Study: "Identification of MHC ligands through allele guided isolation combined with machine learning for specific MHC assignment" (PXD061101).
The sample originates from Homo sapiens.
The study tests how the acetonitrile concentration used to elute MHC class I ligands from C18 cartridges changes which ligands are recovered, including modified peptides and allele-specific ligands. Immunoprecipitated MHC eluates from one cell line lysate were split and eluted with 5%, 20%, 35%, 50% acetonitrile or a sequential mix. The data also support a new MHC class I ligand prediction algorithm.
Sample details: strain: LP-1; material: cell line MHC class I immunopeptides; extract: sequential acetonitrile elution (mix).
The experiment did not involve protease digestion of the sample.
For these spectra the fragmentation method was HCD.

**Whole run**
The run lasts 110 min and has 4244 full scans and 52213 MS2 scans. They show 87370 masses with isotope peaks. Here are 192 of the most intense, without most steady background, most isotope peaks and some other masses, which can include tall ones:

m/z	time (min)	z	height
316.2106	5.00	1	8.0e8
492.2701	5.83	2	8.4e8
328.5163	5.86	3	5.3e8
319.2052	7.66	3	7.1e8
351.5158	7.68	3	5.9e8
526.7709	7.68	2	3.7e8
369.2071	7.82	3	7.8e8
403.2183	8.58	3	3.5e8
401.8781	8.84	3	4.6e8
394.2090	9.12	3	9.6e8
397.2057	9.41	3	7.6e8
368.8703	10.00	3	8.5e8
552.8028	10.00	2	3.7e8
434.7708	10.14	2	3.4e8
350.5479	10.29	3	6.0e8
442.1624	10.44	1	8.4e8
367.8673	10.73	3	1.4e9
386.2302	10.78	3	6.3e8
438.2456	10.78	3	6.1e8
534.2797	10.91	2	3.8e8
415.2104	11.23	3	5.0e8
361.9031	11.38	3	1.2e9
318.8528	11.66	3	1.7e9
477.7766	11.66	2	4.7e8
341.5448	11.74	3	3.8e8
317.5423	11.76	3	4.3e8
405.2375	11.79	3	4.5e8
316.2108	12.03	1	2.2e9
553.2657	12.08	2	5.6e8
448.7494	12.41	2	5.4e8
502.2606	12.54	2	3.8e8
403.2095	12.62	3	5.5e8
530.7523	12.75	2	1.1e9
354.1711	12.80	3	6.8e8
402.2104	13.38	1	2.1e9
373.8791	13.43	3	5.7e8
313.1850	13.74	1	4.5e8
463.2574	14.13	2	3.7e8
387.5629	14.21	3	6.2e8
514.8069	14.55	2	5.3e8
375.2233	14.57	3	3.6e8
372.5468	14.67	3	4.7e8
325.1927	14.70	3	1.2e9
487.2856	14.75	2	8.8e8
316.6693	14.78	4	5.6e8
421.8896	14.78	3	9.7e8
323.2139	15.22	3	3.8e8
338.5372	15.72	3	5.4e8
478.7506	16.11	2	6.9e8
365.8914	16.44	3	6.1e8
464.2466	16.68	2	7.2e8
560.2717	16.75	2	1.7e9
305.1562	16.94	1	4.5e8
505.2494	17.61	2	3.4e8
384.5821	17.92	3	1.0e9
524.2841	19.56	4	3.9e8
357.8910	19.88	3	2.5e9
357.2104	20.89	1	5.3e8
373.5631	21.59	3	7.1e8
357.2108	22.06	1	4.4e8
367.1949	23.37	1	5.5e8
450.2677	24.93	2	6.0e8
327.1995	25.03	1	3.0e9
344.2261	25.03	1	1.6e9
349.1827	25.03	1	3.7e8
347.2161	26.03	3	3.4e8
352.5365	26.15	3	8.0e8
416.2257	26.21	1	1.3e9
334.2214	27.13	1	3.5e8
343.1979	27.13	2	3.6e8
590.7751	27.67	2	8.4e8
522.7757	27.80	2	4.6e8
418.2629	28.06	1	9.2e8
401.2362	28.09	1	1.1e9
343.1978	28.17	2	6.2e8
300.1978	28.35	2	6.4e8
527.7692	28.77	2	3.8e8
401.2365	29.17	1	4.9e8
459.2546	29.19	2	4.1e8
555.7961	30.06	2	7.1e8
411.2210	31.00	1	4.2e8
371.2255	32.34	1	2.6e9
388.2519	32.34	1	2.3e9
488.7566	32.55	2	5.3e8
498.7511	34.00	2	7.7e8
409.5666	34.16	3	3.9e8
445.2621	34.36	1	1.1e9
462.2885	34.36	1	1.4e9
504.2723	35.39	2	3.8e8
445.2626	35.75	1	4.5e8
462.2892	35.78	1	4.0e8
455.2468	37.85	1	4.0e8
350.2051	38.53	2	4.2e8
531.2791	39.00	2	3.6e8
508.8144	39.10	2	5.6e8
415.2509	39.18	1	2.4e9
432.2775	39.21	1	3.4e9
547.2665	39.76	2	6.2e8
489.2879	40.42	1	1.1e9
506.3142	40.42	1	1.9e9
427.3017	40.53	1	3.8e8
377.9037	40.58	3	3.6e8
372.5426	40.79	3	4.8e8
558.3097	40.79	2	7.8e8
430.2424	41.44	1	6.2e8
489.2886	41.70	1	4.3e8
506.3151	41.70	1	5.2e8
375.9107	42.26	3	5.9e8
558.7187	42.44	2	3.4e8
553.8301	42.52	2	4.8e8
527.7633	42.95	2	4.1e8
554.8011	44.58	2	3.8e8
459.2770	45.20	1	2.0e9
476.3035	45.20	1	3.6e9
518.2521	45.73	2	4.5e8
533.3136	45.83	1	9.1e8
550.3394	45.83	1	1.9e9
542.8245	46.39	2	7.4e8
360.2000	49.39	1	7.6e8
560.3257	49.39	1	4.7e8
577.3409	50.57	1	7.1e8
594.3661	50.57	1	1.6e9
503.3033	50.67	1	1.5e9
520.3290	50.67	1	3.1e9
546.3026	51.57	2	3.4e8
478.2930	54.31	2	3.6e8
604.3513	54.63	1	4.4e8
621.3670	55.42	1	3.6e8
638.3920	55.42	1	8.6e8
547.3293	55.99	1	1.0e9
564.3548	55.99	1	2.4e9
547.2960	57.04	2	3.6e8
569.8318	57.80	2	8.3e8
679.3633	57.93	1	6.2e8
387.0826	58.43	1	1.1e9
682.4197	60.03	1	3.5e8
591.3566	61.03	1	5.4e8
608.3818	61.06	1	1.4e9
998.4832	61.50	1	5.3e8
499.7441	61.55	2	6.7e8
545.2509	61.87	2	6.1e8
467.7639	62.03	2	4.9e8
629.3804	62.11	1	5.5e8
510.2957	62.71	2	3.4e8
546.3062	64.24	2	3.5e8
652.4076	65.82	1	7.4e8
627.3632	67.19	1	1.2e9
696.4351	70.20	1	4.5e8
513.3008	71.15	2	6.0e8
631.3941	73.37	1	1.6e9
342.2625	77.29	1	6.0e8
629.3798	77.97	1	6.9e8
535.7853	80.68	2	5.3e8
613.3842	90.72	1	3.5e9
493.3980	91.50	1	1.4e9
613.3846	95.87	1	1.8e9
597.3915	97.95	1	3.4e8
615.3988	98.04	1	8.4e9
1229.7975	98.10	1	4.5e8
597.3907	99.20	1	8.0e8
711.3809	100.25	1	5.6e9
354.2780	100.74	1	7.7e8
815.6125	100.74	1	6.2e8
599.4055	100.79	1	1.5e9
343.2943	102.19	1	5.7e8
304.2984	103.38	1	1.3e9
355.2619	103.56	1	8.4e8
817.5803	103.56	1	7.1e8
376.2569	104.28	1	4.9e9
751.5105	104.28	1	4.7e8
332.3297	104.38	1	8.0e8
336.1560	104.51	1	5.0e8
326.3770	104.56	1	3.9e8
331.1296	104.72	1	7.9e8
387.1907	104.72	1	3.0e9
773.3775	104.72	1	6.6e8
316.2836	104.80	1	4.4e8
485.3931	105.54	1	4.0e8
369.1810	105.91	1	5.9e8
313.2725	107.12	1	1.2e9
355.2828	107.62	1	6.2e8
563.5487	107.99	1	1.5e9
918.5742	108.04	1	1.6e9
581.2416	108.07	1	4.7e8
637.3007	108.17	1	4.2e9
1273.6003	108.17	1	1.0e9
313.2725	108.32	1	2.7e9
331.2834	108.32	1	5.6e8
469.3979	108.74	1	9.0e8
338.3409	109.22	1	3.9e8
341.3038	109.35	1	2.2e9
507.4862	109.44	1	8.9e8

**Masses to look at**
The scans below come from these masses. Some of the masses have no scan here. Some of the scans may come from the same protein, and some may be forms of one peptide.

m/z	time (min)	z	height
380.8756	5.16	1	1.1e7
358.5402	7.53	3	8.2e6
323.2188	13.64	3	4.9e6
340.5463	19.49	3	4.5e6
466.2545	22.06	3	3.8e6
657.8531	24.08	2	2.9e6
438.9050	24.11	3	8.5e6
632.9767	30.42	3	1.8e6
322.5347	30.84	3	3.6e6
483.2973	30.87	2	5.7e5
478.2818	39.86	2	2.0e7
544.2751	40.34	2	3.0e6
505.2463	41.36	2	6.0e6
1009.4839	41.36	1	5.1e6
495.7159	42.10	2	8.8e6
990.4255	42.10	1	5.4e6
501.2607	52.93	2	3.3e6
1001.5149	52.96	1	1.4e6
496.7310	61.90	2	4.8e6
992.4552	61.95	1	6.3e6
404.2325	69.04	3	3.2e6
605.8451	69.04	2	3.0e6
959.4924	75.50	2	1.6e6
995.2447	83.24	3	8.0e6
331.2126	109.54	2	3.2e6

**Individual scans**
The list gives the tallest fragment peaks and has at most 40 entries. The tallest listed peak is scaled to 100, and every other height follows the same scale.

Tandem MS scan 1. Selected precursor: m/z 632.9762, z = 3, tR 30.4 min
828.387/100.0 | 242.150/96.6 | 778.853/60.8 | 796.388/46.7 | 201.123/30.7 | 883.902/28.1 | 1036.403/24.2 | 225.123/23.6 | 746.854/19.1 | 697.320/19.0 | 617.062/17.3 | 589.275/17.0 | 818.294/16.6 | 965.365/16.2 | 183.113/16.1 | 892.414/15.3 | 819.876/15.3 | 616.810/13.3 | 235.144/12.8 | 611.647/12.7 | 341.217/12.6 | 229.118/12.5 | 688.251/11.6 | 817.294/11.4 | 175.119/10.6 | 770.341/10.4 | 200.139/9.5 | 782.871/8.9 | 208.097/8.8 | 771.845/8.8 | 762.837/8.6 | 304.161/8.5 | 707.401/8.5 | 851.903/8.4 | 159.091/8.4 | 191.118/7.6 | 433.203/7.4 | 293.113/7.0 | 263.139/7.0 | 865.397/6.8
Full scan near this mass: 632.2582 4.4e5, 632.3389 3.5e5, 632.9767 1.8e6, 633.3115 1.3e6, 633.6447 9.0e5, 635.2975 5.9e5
Peak annotations: 225.123 b2-NH3; 229.118 y2-NH3; 235.144 int. VY-CO; 242.150 b2; 263.139 int. VY; 293.113 int. YE; 341.217 b3; 697.320 y12^2; 746.854 y13-CH4SO^2; 770.341 y13-NH3^2; 778.853 y13^2; 796.388 y14-CH4SO^2; 819.876 y14-NH3^2; 828.387 y14^2; 883.902 y15-NH3^2; 892.414 y15^2
Best match: IQVYEGERAM(ox)TKDNNL
Est. probability: 90%
Protein: Heat shock cognate 71 kDa protein (HSPA8, P11142) (or a close relative)

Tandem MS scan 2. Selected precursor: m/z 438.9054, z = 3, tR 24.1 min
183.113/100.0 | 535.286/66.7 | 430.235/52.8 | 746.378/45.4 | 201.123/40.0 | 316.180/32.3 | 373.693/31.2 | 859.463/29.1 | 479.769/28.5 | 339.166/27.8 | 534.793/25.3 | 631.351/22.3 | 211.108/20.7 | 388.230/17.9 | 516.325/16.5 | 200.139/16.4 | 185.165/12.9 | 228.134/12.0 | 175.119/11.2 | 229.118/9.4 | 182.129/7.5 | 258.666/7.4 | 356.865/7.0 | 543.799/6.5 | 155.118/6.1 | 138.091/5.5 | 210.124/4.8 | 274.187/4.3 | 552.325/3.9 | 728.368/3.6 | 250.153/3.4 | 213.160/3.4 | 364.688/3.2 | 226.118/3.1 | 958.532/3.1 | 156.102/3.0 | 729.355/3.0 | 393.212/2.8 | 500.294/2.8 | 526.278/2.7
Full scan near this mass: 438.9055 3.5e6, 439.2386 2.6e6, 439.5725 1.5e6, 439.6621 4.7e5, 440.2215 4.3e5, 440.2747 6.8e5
Peak annotations: 175.119 y1; 185.165 int. VL-CO; 200.139 int. VQ-CO; 201.123 a2; 211.108 b2-H2O; 213.160 int. VL; 228.134 int. VQ; 229.118 b2; 250.153 y4-NH3^2; 258.666 y4^2; 274.187 y2; 316.180 y5^2; 339.166 b3-H2O; 364.688 y6-H2O^2; 373.693 y6^2; 388.230 y3; 430.235 y7^2; 479.769 y8^2; 516.325 y4; 534.793 y9-H2O^2; 535.286 y9-NH3^2; 543.799 y9^2; 631.351 y5; 728.368 y6-H2O; 729.355 y6-NH3; 746.378 y6; 859.463 y7; 958.532 y8
Best match: EVQVLDDKNVR
Est. probability: 99%
Protein: Cilia- and flagella-associated protein 20 (CFAP20, Q9Y6A4)

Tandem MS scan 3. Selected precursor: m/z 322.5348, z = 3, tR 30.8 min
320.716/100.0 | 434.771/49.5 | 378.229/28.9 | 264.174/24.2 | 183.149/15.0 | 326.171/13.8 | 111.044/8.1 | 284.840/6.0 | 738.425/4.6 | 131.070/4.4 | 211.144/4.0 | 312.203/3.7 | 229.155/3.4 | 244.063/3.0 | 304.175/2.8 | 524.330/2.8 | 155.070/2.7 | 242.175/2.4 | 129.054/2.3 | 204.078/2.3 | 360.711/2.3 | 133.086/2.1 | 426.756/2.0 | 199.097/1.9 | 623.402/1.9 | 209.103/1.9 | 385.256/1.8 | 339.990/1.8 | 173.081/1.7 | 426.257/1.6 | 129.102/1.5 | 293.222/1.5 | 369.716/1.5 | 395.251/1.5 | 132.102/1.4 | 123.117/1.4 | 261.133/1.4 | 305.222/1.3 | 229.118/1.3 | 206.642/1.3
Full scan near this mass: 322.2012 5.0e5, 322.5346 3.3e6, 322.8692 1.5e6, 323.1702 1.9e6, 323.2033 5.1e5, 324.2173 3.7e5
Peak annotations: 132.102 y1; 183.149 a2; 211.144 b2; 229.118 int. ID; 229.155 y2; 312.203 y5-NH3^2; 320.716 y5^2; 326.171 b3; 360.711 b6-NH3^2; 369.716 y6-NH3^2; 378.229 y6^2; 385.256 y3; 426.257 y7-NH3^2; 434.771 y7^2; 524.330 y4-NH3; 623.402 y5-NH3; 738.425 y6-NH3
Best match: PIDVRRPL
Est. probability: 99%
Protein: Actin-related protein 3 (ACTR3, P61158) (or a close relative)

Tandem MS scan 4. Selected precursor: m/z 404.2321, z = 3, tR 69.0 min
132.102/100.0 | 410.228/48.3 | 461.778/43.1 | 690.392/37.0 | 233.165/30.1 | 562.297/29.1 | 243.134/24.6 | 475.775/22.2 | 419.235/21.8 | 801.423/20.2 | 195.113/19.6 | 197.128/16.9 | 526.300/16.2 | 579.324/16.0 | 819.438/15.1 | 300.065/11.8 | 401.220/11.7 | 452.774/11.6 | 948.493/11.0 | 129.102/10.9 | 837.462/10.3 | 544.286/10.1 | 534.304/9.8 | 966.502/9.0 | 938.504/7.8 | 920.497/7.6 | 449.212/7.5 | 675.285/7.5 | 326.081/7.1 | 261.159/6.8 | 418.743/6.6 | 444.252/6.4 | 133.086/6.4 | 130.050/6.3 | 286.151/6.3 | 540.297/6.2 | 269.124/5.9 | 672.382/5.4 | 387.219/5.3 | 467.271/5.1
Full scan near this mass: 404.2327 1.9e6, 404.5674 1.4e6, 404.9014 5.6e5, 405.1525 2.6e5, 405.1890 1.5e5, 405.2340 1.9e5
Peak annotations: 132.102 y1; 233.165 int. FI-CO; 243.134 y2-H2O; 261.159 int. FI; 269.124 b2-NH3; 286.151 b2; 410.228 b6-H2O^2; 419.235 b6^2; 449.212 b3; 475.775 b7^2; 534.304 a4; 540.297 b8^2; 544.286 b4-H2O; 562.297 b4; 672.382 b5-H2O; 690.392 b5; 837.462 b6
Best match: ERYLKFIEL
Est. probability: 99%
Protein: rRNA N(6)-adenosine-methyltransferase ZCCHC4 (ZCCHC4, Q9H5U6)

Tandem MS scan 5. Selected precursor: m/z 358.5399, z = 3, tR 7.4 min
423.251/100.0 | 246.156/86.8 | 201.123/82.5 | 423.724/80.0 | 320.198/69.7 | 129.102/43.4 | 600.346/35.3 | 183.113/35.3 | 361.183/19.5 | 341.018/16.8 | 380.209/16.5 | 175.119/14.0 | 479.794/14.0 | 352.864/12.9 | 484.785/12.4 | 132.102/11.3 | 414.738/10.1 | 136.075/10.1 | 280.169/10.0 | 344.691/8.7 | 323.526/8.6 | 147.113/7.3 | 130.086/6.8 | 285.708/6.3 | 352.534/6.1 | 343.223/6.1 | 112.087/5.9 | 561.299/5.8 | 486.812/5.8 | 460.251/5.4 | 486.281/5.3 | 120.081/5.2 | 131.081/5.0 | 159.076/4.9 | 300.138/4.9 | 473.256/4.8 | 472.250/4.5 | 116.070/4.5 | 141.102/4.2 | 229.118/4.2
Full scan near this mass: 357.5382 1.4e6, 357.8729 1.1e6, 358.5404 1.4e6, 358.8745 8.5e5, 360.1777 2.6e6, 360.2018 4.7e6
Peak annotations: 112.087 imm R-NH3; 175.119 y1; 201.123 a2; 229.118 b2; 246.156 y2; 320.198 y8^3; 352.534 precursor-H2O^3; 352.864 precursor-NH3^3; 361.183 y3; 423.251 y7^2; 460.251 y4; 472.250 int. RTVD; 479.794 y8^2; 561.299 y5
Best match: DLKRTVDAR
Est. probability: 99%
Protein: Actin-related protein 3 (ACTR3, P61158)

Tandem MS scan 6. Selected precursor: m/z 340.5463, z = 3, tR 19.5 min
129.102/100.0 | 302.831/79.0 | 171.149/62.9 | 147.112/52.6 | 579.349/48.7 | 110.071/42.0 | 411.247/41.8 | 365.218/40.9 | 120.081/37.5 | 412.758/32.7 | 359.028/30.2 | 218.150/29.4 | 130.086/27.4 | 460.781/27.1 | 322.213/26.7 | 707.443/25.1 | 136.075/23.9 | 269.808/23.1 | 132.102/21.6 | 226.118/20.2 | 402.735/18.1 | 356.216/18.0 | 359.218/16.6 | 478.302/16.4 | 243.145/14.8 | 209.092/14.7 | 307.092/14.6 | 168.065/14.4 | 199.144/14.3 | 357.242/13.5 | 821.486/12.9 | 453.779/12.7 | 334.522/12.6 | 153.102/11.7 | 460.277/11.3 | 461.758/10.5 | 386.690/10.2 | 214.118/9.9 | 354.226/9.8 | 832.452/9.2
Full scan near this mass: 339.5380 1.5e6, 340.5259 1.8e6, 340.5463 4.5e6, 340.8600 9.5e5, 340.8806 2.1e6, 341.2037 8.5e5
Peak annotations: 120.081 imm F; 129.102 y1-H2O; 130.086 y1-NH3; 147.112 y1; 171.149 a2; 199.144 b2; 214.118 int. VN; 218.150 y2; 243.145 int. NK; 354.226 y6^2; 365.218 y3; 402.735 y7-NH3^2; 411.247 y7^2; 460.781 y8^2; 478.302 y4; 579.349 y5; 707.443 y6; 821.486 y7
Best match: VVNKTIFAK
Est. probability: 99%
Protein: 26S proteasome non-ATPase regulatory subunit 12 (PSMD12, O00232)

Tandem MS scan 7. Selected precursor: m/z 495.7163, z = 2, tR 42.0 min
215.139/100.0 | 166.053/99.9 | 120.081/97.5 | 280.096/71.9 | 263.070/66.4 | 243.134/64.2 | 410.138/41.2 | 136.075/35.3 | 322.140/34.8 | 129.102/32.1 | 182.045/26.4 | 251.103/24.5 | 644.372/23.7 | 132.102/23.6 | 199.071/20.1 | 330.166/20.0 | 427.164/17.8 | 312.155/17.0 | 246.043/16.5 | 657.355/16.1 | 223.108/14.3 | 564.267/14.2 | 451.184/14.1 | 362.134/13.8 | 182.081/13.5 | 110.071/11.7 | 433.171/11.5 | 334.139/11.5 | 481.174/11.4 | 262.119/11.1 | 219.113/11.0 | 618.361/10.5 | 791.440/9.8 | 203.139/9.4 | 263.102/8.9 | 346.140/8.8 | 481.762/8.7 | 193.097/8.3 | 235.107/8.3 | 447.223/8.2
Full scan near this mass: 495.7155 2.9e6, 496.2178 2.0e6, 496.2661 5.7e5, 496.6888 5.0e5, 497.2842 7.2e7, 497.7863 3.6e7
Peak annotations: 120.081 imm F; 136.075 imm Y; 166.053 y1; 215.139 a2; 219.113 int. AF; 223.108 int. SY-CO; 235.107 int. YA; 243.134 b2; 251.103 int. SY; 262.119 int. FN; 263.070 y2-NH3; 280.096 y2; 312.155 b3-H2O; 322.140 int. SYA; 330.166 b3; 410.138 y3-NH3; 427.164 y3; 451.184 int. ESYA; 481.174 y4-NH3; 564.267 b5
Best match: LESYAFNM(ox)
Est. probability: 90%
Protein: Heat shock cognate 71 kDa protein (HSPA8, P11142) (or a close relative)

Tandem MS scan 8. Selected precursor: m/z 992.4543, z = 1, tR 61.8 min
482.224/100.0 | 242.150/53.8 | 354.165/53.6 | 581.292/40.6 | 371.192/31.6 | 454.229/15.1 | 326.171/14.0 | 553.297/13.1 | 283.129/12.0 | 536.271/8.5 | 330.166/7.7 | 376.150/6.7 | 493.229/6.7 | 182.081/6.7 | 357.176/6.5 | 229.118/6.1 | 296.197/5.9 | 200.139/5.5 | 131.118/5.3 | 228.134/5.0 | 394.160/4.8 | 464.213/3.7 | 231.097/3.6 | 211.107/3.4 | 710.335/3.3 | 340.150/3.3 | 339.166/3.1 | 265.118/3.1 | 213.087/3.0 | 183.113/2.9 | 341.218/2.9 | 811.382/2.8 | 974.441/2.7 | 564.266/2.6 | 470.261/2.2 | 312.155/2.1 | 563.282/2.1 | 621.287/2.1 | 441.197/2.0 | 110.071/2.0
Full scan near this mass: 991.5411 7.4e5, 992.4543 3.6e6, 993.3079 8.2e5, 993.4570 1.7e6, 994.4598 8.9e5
Peak annotations: 182.081 y1; 200.139 int. QV-CO; 211.107 int. VE-H2O; 213.087 a2; 228.134 int. QV; 229.118 int. VE; 231.097 int. ET; 242.150 int. LQ; 265.118 y2-H2O; 283.129 y2; 312.155 int. VET-H2O; 326.171 a3; 330.166 int. VET; 339.166 int. QVE-H2O; 341.218 int. LQV; 354.165 b3; 357.176 int. QVE; 371.192 int. ELQ; 394.160 y3-H2O; 454.229 a4; 464.213 b4-H2O; 470.261 int. ELQV; 482.224 b4; 493.229 y4-H2O; 553.297 a5; 563.282 b5-H2O; 564.266 b5-NH3; 581.292 b5; 621.287 y5-H2O; 710.335 b6; 811.382 b7; 974.441 precursor-H2O
Best match: (pyro)-QELQVETY
Est. probability: 99%
Protein: 26S proteasome non-ATPase regulatory subunit 12 (PSMD12, O00232)

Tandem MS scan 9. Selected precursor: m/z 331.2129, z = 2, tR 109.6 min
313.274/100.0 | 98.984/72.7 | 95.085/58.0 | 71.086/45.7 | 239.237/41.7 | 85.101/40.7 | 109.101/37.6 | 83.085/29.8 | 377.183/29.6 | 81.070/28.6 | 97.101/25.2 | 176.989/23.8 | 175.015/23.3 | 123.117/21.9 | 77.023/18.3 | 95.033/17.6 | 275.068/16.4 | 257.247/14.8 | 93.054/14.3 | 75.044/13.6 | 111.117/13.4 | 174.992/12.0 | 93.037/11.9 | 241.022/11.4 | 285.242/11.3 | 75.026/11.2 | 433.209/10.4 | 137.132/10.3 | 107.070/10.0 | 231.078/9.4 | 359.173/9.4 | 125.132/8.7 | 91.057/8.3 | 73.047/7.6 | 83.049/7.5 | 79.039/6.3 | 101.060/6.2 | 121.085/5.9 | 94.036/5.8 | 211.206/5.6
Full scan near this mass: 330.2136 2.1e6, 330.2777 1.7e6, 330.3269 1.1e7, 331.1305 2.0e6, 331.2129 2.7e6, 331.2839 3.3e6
Peak annotations: none made
Best match: unassigned

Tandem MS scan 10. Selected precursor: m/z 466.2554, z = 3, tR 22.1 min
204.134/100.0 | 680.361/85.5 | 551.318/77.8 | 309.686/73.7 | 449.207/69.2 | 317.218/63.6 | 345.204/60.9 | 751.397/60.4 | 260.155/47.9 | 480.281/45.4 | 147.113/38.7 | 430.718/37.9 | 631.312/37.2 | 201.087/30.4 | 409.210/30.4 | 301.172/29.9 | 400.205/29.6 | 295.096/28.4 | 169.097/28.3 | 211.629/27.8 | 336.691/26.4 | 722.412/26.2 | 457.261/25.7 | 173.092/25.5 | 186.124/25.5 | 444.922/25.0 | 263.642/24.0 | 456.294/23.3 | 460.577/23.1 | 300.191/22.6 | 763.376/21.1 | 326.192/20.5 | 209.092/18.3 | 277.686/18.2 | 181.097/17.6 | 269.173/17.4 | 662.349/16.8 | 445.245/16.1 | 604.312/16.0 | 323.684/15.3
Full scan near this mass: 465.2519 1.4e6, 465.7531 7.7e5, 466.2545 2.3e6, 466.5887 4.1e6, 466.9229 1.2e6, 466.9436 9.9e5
Peak annotations: 147.113 y1; 186.124 y2-H2O; 204.134 y2; 300.191 y3-NH3; 317.218 y3; 323.684 b5^2; 444.922 precursor-CH4SO^3; 460.577 precursor-NH3^3; 480.281 y4; 551.318 y5; 662.349 y6-H2O; 680.361 y6; 751.397 y7
Best match: KM(ox)KEIAEAYLGK
Est. probability: 99%
Protein: Heat shock cognate 71 kDa protein (HSPA8, P11142)

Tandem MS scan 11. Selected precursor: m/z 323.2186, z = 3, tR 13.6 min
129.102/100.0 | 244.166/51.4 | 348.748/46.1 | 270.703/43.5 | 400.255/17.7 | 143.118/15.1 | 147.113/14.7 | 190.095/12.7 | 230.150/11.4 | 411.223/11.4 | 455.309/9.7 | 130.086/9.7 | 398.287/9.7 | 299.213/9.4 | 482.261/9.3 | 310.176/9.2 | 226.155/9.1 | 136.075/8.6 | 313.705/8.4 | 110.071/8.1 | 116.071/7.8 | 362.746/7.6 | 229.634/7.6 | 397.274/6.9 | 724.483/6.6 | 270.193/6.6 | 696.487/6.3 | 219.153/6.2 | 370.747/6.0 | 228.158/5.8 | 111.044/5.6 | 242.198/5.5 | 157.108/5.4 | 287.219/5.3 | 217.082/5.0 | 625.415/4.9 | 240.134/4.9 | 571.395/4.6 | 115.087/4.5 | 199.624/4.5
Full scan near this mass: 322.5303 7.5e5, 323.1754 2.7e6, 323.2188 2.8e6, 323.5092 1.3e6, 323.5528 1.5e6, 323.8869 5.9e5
Peak annotations: 129.102 y1-H2O; 130.086 y1-NH3; 147.113 y1; 219.153 b4-H2O^2; 226.155 y2-H2O; 228.158 b4^2; 242.198 a2; 244.166 y2; 270.193 b2; 362.746 b7^2; 398.287 b3; 400.255 y4; 455.309 b4; 625.415 b6; 696.487 a7; 724.483 b7
Best match: RIKGIGVPK
Est. probability: 99%
Protein: Endothelin receptor type B (EDNRB, P24530)

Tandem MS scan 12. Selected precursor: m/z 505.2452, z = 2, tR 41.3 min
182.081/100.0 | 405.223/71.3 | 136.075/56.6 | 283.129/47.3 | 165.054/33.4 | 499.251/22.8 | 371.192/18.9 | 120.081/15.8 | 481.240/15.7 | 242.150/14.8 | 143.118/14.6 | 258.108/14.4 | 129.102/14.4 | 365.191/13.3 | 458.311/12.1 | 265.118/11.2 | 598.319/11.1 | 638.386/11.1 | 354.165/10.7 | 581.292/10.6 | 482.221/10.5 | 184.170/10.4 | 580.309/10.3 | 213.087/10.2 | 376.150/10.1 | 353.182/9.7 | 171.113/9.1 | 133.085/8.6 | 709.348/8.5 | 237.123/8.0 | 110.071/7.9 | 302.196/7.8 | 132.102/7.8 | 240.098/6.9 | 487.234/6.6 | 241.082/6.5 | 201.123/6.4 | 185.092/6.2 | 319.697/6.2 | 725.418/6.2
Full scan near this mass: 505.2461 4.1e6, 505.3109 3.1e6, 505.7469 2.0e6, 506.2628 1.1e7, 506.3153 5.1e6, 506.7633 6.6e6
Compared with scan 8, this peptide measures about 17.03 Da heavier. Recurring here: that scan's y1 and y2. Moved by the same mass: that scan's b3 to 371.192, b4 to 499.251, b5 to 598.319.
Peak annotations: 136.075 imm Y; 182.081 y1; 240.098 b2-H2O; 241.082 b2-NH3; 242.150 int. LQ; 258.108 b2; 265.118 y2-H2O; 283.129 y2; 353.182 b3-H2O; 354.165 b3-NH3; 371.192 b3; 481.240 b4-H2O; 482.221 b4-NH3; 499.251 b4; 580.309 b5-H2O; 581.292 b5-NH3; 598.319 b5; 709.348 b6-H2O
Best match: QELQVETY
Est. probability: 99%
Protein: 26S proteasome non-ATPase regulatory subunit 12 (PSMD12, O00232)

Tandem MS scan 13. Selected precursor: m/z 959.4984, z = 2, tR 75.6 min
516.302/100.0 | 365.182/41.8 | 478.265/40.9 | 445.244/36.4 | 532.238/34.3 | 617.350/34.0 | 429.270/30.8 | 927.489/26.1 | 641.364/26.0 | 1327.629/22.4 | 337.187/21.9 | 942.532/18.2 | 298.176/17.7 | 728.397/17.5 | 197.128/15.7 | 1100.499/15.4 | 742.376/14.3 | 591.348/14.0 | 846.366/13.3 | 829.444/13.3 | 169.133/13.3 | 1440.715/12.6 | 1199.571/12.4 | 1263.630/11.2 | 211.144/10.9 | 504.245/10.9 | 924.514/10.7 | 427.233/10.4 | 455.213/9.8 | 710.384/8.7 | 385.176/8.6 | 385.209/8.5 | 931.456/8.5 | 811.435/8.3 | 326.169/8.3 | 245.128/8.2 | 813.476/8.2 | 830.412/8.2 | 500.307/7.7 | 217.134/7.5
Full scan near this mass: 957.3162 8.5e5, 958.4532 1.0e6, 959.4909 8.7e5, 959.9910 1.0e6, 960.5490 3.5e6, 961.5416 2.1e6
Peak annotations: 337.187 a4; 365.182 b4; 478.265 b5; 591.348 b6; 927.489 precursor-CH4SO^2; 1100.499 y9; 1199.571 y10; 1263.630 y11-CH4SO; 1327.629 y11; 1440.715 y12
Best match: (pyro)-QPGVLIQVYEGERAM(ox)TK
Est. probability: 90%
Protein: Heat shock cognate 71 kDa protein (HSPA8, P11142) (or a close relative)

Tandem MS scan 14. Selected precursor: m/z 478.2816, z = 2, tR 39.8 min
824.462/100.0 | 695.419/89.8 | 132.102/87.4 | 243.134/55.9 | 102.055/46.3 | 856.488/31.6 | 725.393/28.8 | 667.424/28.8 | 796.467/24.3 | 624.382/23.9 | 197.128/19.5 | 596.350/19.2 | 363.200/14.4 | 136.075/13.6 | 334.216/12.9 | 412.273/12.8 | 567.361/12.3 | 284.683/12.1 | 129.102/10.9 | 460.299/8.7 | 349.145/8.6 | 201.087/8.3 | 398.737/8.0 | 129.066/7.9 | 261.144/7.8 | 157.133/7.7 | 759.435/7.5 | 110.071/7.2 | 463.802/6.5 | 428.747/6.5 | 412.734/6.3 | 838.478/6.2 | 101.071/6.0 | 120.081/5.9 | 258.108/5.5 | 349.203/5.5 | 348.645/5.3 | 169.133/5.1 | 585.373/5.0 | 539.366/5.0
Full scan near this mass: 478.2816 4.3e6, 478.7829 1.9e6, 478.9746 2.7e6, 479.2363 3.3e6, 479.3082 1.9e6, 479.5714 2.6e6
Peak annotations: 101.071 int. GA-CO; 102.055 imm E; 129.066 int. GA; 132.102 y1; 169.133 a2; 197.128 b2; 201.087 int. AE; 243.134 y2-H2O; 258.108 int. GAE; 261.144 y2; 412.734 b8^2; 428.747 y8^2; 539.366 a5; 567.361 b5; 596.350 int. PRTIGA; 624.382 b6; 667.424 a7; 695.419 b7; 759.435 y7; 796.467 a8; 824.462 b8; 838.478 y8-H2O; 856.488 y8
Best match: VPRTIGAEL
Est. probability: 98%
Protein: NCK-interacting protein with SH3 domain (NCKIPSD, Q9NZQ3)

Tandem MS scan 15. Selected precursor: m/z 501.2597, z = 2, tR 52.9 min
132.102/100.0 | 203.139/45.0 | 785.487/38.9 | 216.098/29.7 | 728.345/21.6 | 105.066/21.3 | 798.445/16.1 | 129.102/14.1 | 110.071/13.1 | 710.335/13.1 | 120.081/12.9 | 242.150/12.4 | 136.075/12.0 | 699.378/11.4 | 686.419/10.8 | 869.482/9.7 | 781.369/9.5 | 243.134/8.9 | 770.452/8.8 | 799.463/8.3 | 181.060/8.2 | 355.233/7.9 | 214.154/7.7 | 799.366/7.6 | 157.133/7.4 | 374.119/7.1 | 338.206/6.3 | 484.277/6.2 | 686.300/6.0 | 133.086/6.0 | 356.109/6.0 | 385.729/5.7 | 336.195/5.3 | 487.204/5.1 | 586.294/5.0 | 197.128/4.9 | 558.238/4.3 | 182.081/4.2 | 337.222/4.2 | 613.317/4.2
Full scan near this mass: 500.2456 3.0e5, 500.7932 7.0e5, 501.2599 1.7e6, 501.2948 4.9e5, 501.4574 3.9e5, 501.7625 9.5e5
Peak annotations: 132.102 y1; 203.139 y2; 214.154 a2; 242.150 b2; 243.134 int. IE; 337.222 b3-H2O; 338.206 b3-NH3; 355.233 b3; 356.109 int. EED-H2O; 374.119 int. EED; 484.277 b4; 487.204 int. IEED; 613.317 b5; 710.335 b6-H2O; 728.345 b6; 781.369 b7-H2O
Best match: QIIEEDAAL
Est. probability: 99%
Protein: Ribosome biogenesis protein BRX1 homolog (BRIX1, Q8TDN6)

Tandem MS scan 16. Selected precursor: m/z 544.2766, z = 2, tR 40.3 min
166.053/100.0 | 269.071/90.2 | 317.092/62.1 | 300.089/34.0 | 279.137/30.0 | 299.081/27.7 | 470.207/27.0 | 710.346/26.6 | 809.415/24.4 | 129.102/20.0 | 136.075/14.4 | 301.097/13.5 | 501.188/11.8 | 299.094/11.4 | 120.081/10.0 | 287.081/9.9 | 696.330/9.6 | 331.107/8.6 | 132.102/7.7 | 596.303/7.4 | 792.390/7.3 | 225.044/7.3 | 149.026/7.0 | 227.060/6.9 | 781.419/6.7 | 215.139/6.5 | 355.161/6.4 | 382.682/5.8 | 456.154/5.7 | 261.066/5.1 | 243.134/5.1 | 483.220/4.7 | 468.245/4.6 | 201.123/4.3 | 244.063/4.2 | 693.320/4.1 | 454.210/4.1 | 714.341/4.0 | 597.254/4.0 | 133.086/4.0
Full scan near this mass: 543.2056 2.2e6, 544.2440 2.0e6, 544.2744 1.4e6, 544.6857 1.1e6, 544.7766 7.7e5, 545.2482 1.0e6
Peak annotations: 166.053 y1; 215.139 y2-CH4SO; 279.137 y2; 355.161 int. PAAD; 468.245 b5; 483.220 int. PAADQ; 596.303 b6; 693.320 b7-NH3; 710.346 b7; 781.419 a8; 792.390 b8-NH3; 809.415 b8
Best match: LPAADQNVIM(ox)
Est. probability: 99%
Protein: NCK-interacting protein with SH3 domain (NCKIPSD, Q9NZQ3)

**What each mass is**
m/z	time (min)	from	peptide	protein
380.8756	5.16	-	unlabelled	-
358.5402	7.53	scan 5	DLKRTVDAR	ACTR3
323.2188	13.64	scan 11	RIKGIGVPK	EDNRB
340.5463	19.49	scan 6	VVNKTIFAK	PSMD12
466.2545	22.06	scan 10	KM(ox)KEIAEAYLGK	HSPA8
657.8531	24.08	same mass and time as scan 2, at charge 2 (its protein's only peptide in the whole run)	EVQVLDDKNVR	CFAP20 (rests on one peptide)
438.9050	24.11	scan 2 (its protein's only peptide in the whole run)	EVQVLDDKNVR	CFAP20 (rests on one peptide)
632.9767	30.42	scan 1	IQVYEGERAM(ox)TKDNNL	HSPA8 (or a close relative)
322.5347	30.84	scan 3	PIDVRRPL	ACTR3 (or a close relative)
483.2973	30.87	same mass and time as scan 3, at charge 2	PIDVRRPL	ACTR3 (or a close relative)
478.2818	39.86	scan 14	VPRTIGAEL	NCKIPSD
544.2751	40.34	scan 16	LPAADQNVIM(ox)	NCKIPSD
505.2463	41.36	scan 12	QELQVETY	PSMD12
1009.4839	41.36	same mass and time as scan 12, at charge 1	QELQVETY	PSMD12
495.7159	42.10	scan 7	LESYAFNM(ox)	HSPA8 (or a close relative)
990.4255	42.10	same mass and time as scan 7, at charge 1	LESYAFNM(ox)	HSPA8 (or a close relative)
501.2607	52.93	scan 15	QIIEEDAAL	BRIX1
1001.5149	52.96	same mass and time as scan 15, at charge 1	QIIEEDAAL	BRIX1
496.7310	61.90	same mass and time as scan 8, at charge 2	(pyro)-QELQVETY	PSMD12
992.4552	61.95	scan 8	(pyro)-QELQVETY	PSMD12
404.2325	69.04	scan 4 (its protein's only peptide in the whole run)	ERYLKFIEL	ZCCHC4 (rests on one peptide)
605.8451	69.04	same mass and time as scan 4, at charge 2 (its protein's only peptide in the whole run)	ERYLKFIEL	ZCCHC4 (rests on one peptide)
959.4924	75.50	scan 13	(pyro)-QPGVLIQVYEGERAM(ox)TK	HSPA8 (or a close relative)
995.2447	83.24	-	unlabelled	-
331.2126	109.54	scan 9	unlabelled	-

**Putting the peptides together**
- Scans 1, 7, 10 and 13: 4 peptides of Heat shock cognate 71 kDa protein (HSPA8, P11142). These scans cover residues 126-137, 435-455 and 542-549 of its 646 residues. 3 of the peptides could also come from a close relative.
- Scans 3 and 5: 2 peptides of Actin-related protein 3 (ACTR3, P61158). These scans cover residues 308-315 and 338-346 of its 418 residues. 1 of the peptides could also come from a close relative.
- Scans 6, 8 and 12: 2 peptides of 26S proteasome non-ATPase regulatory subunit 12 (PSMD12, O00232). These scans cover residues 167-174 and 397-405 of its 456 residues.
- Scans 14 and 16: 2 peptides of NCK-interacting protein with SH3 domain (NCKIPSD, Q9NZQ3). These scans cover residues 308-316 and 565-574 of its 722 residues.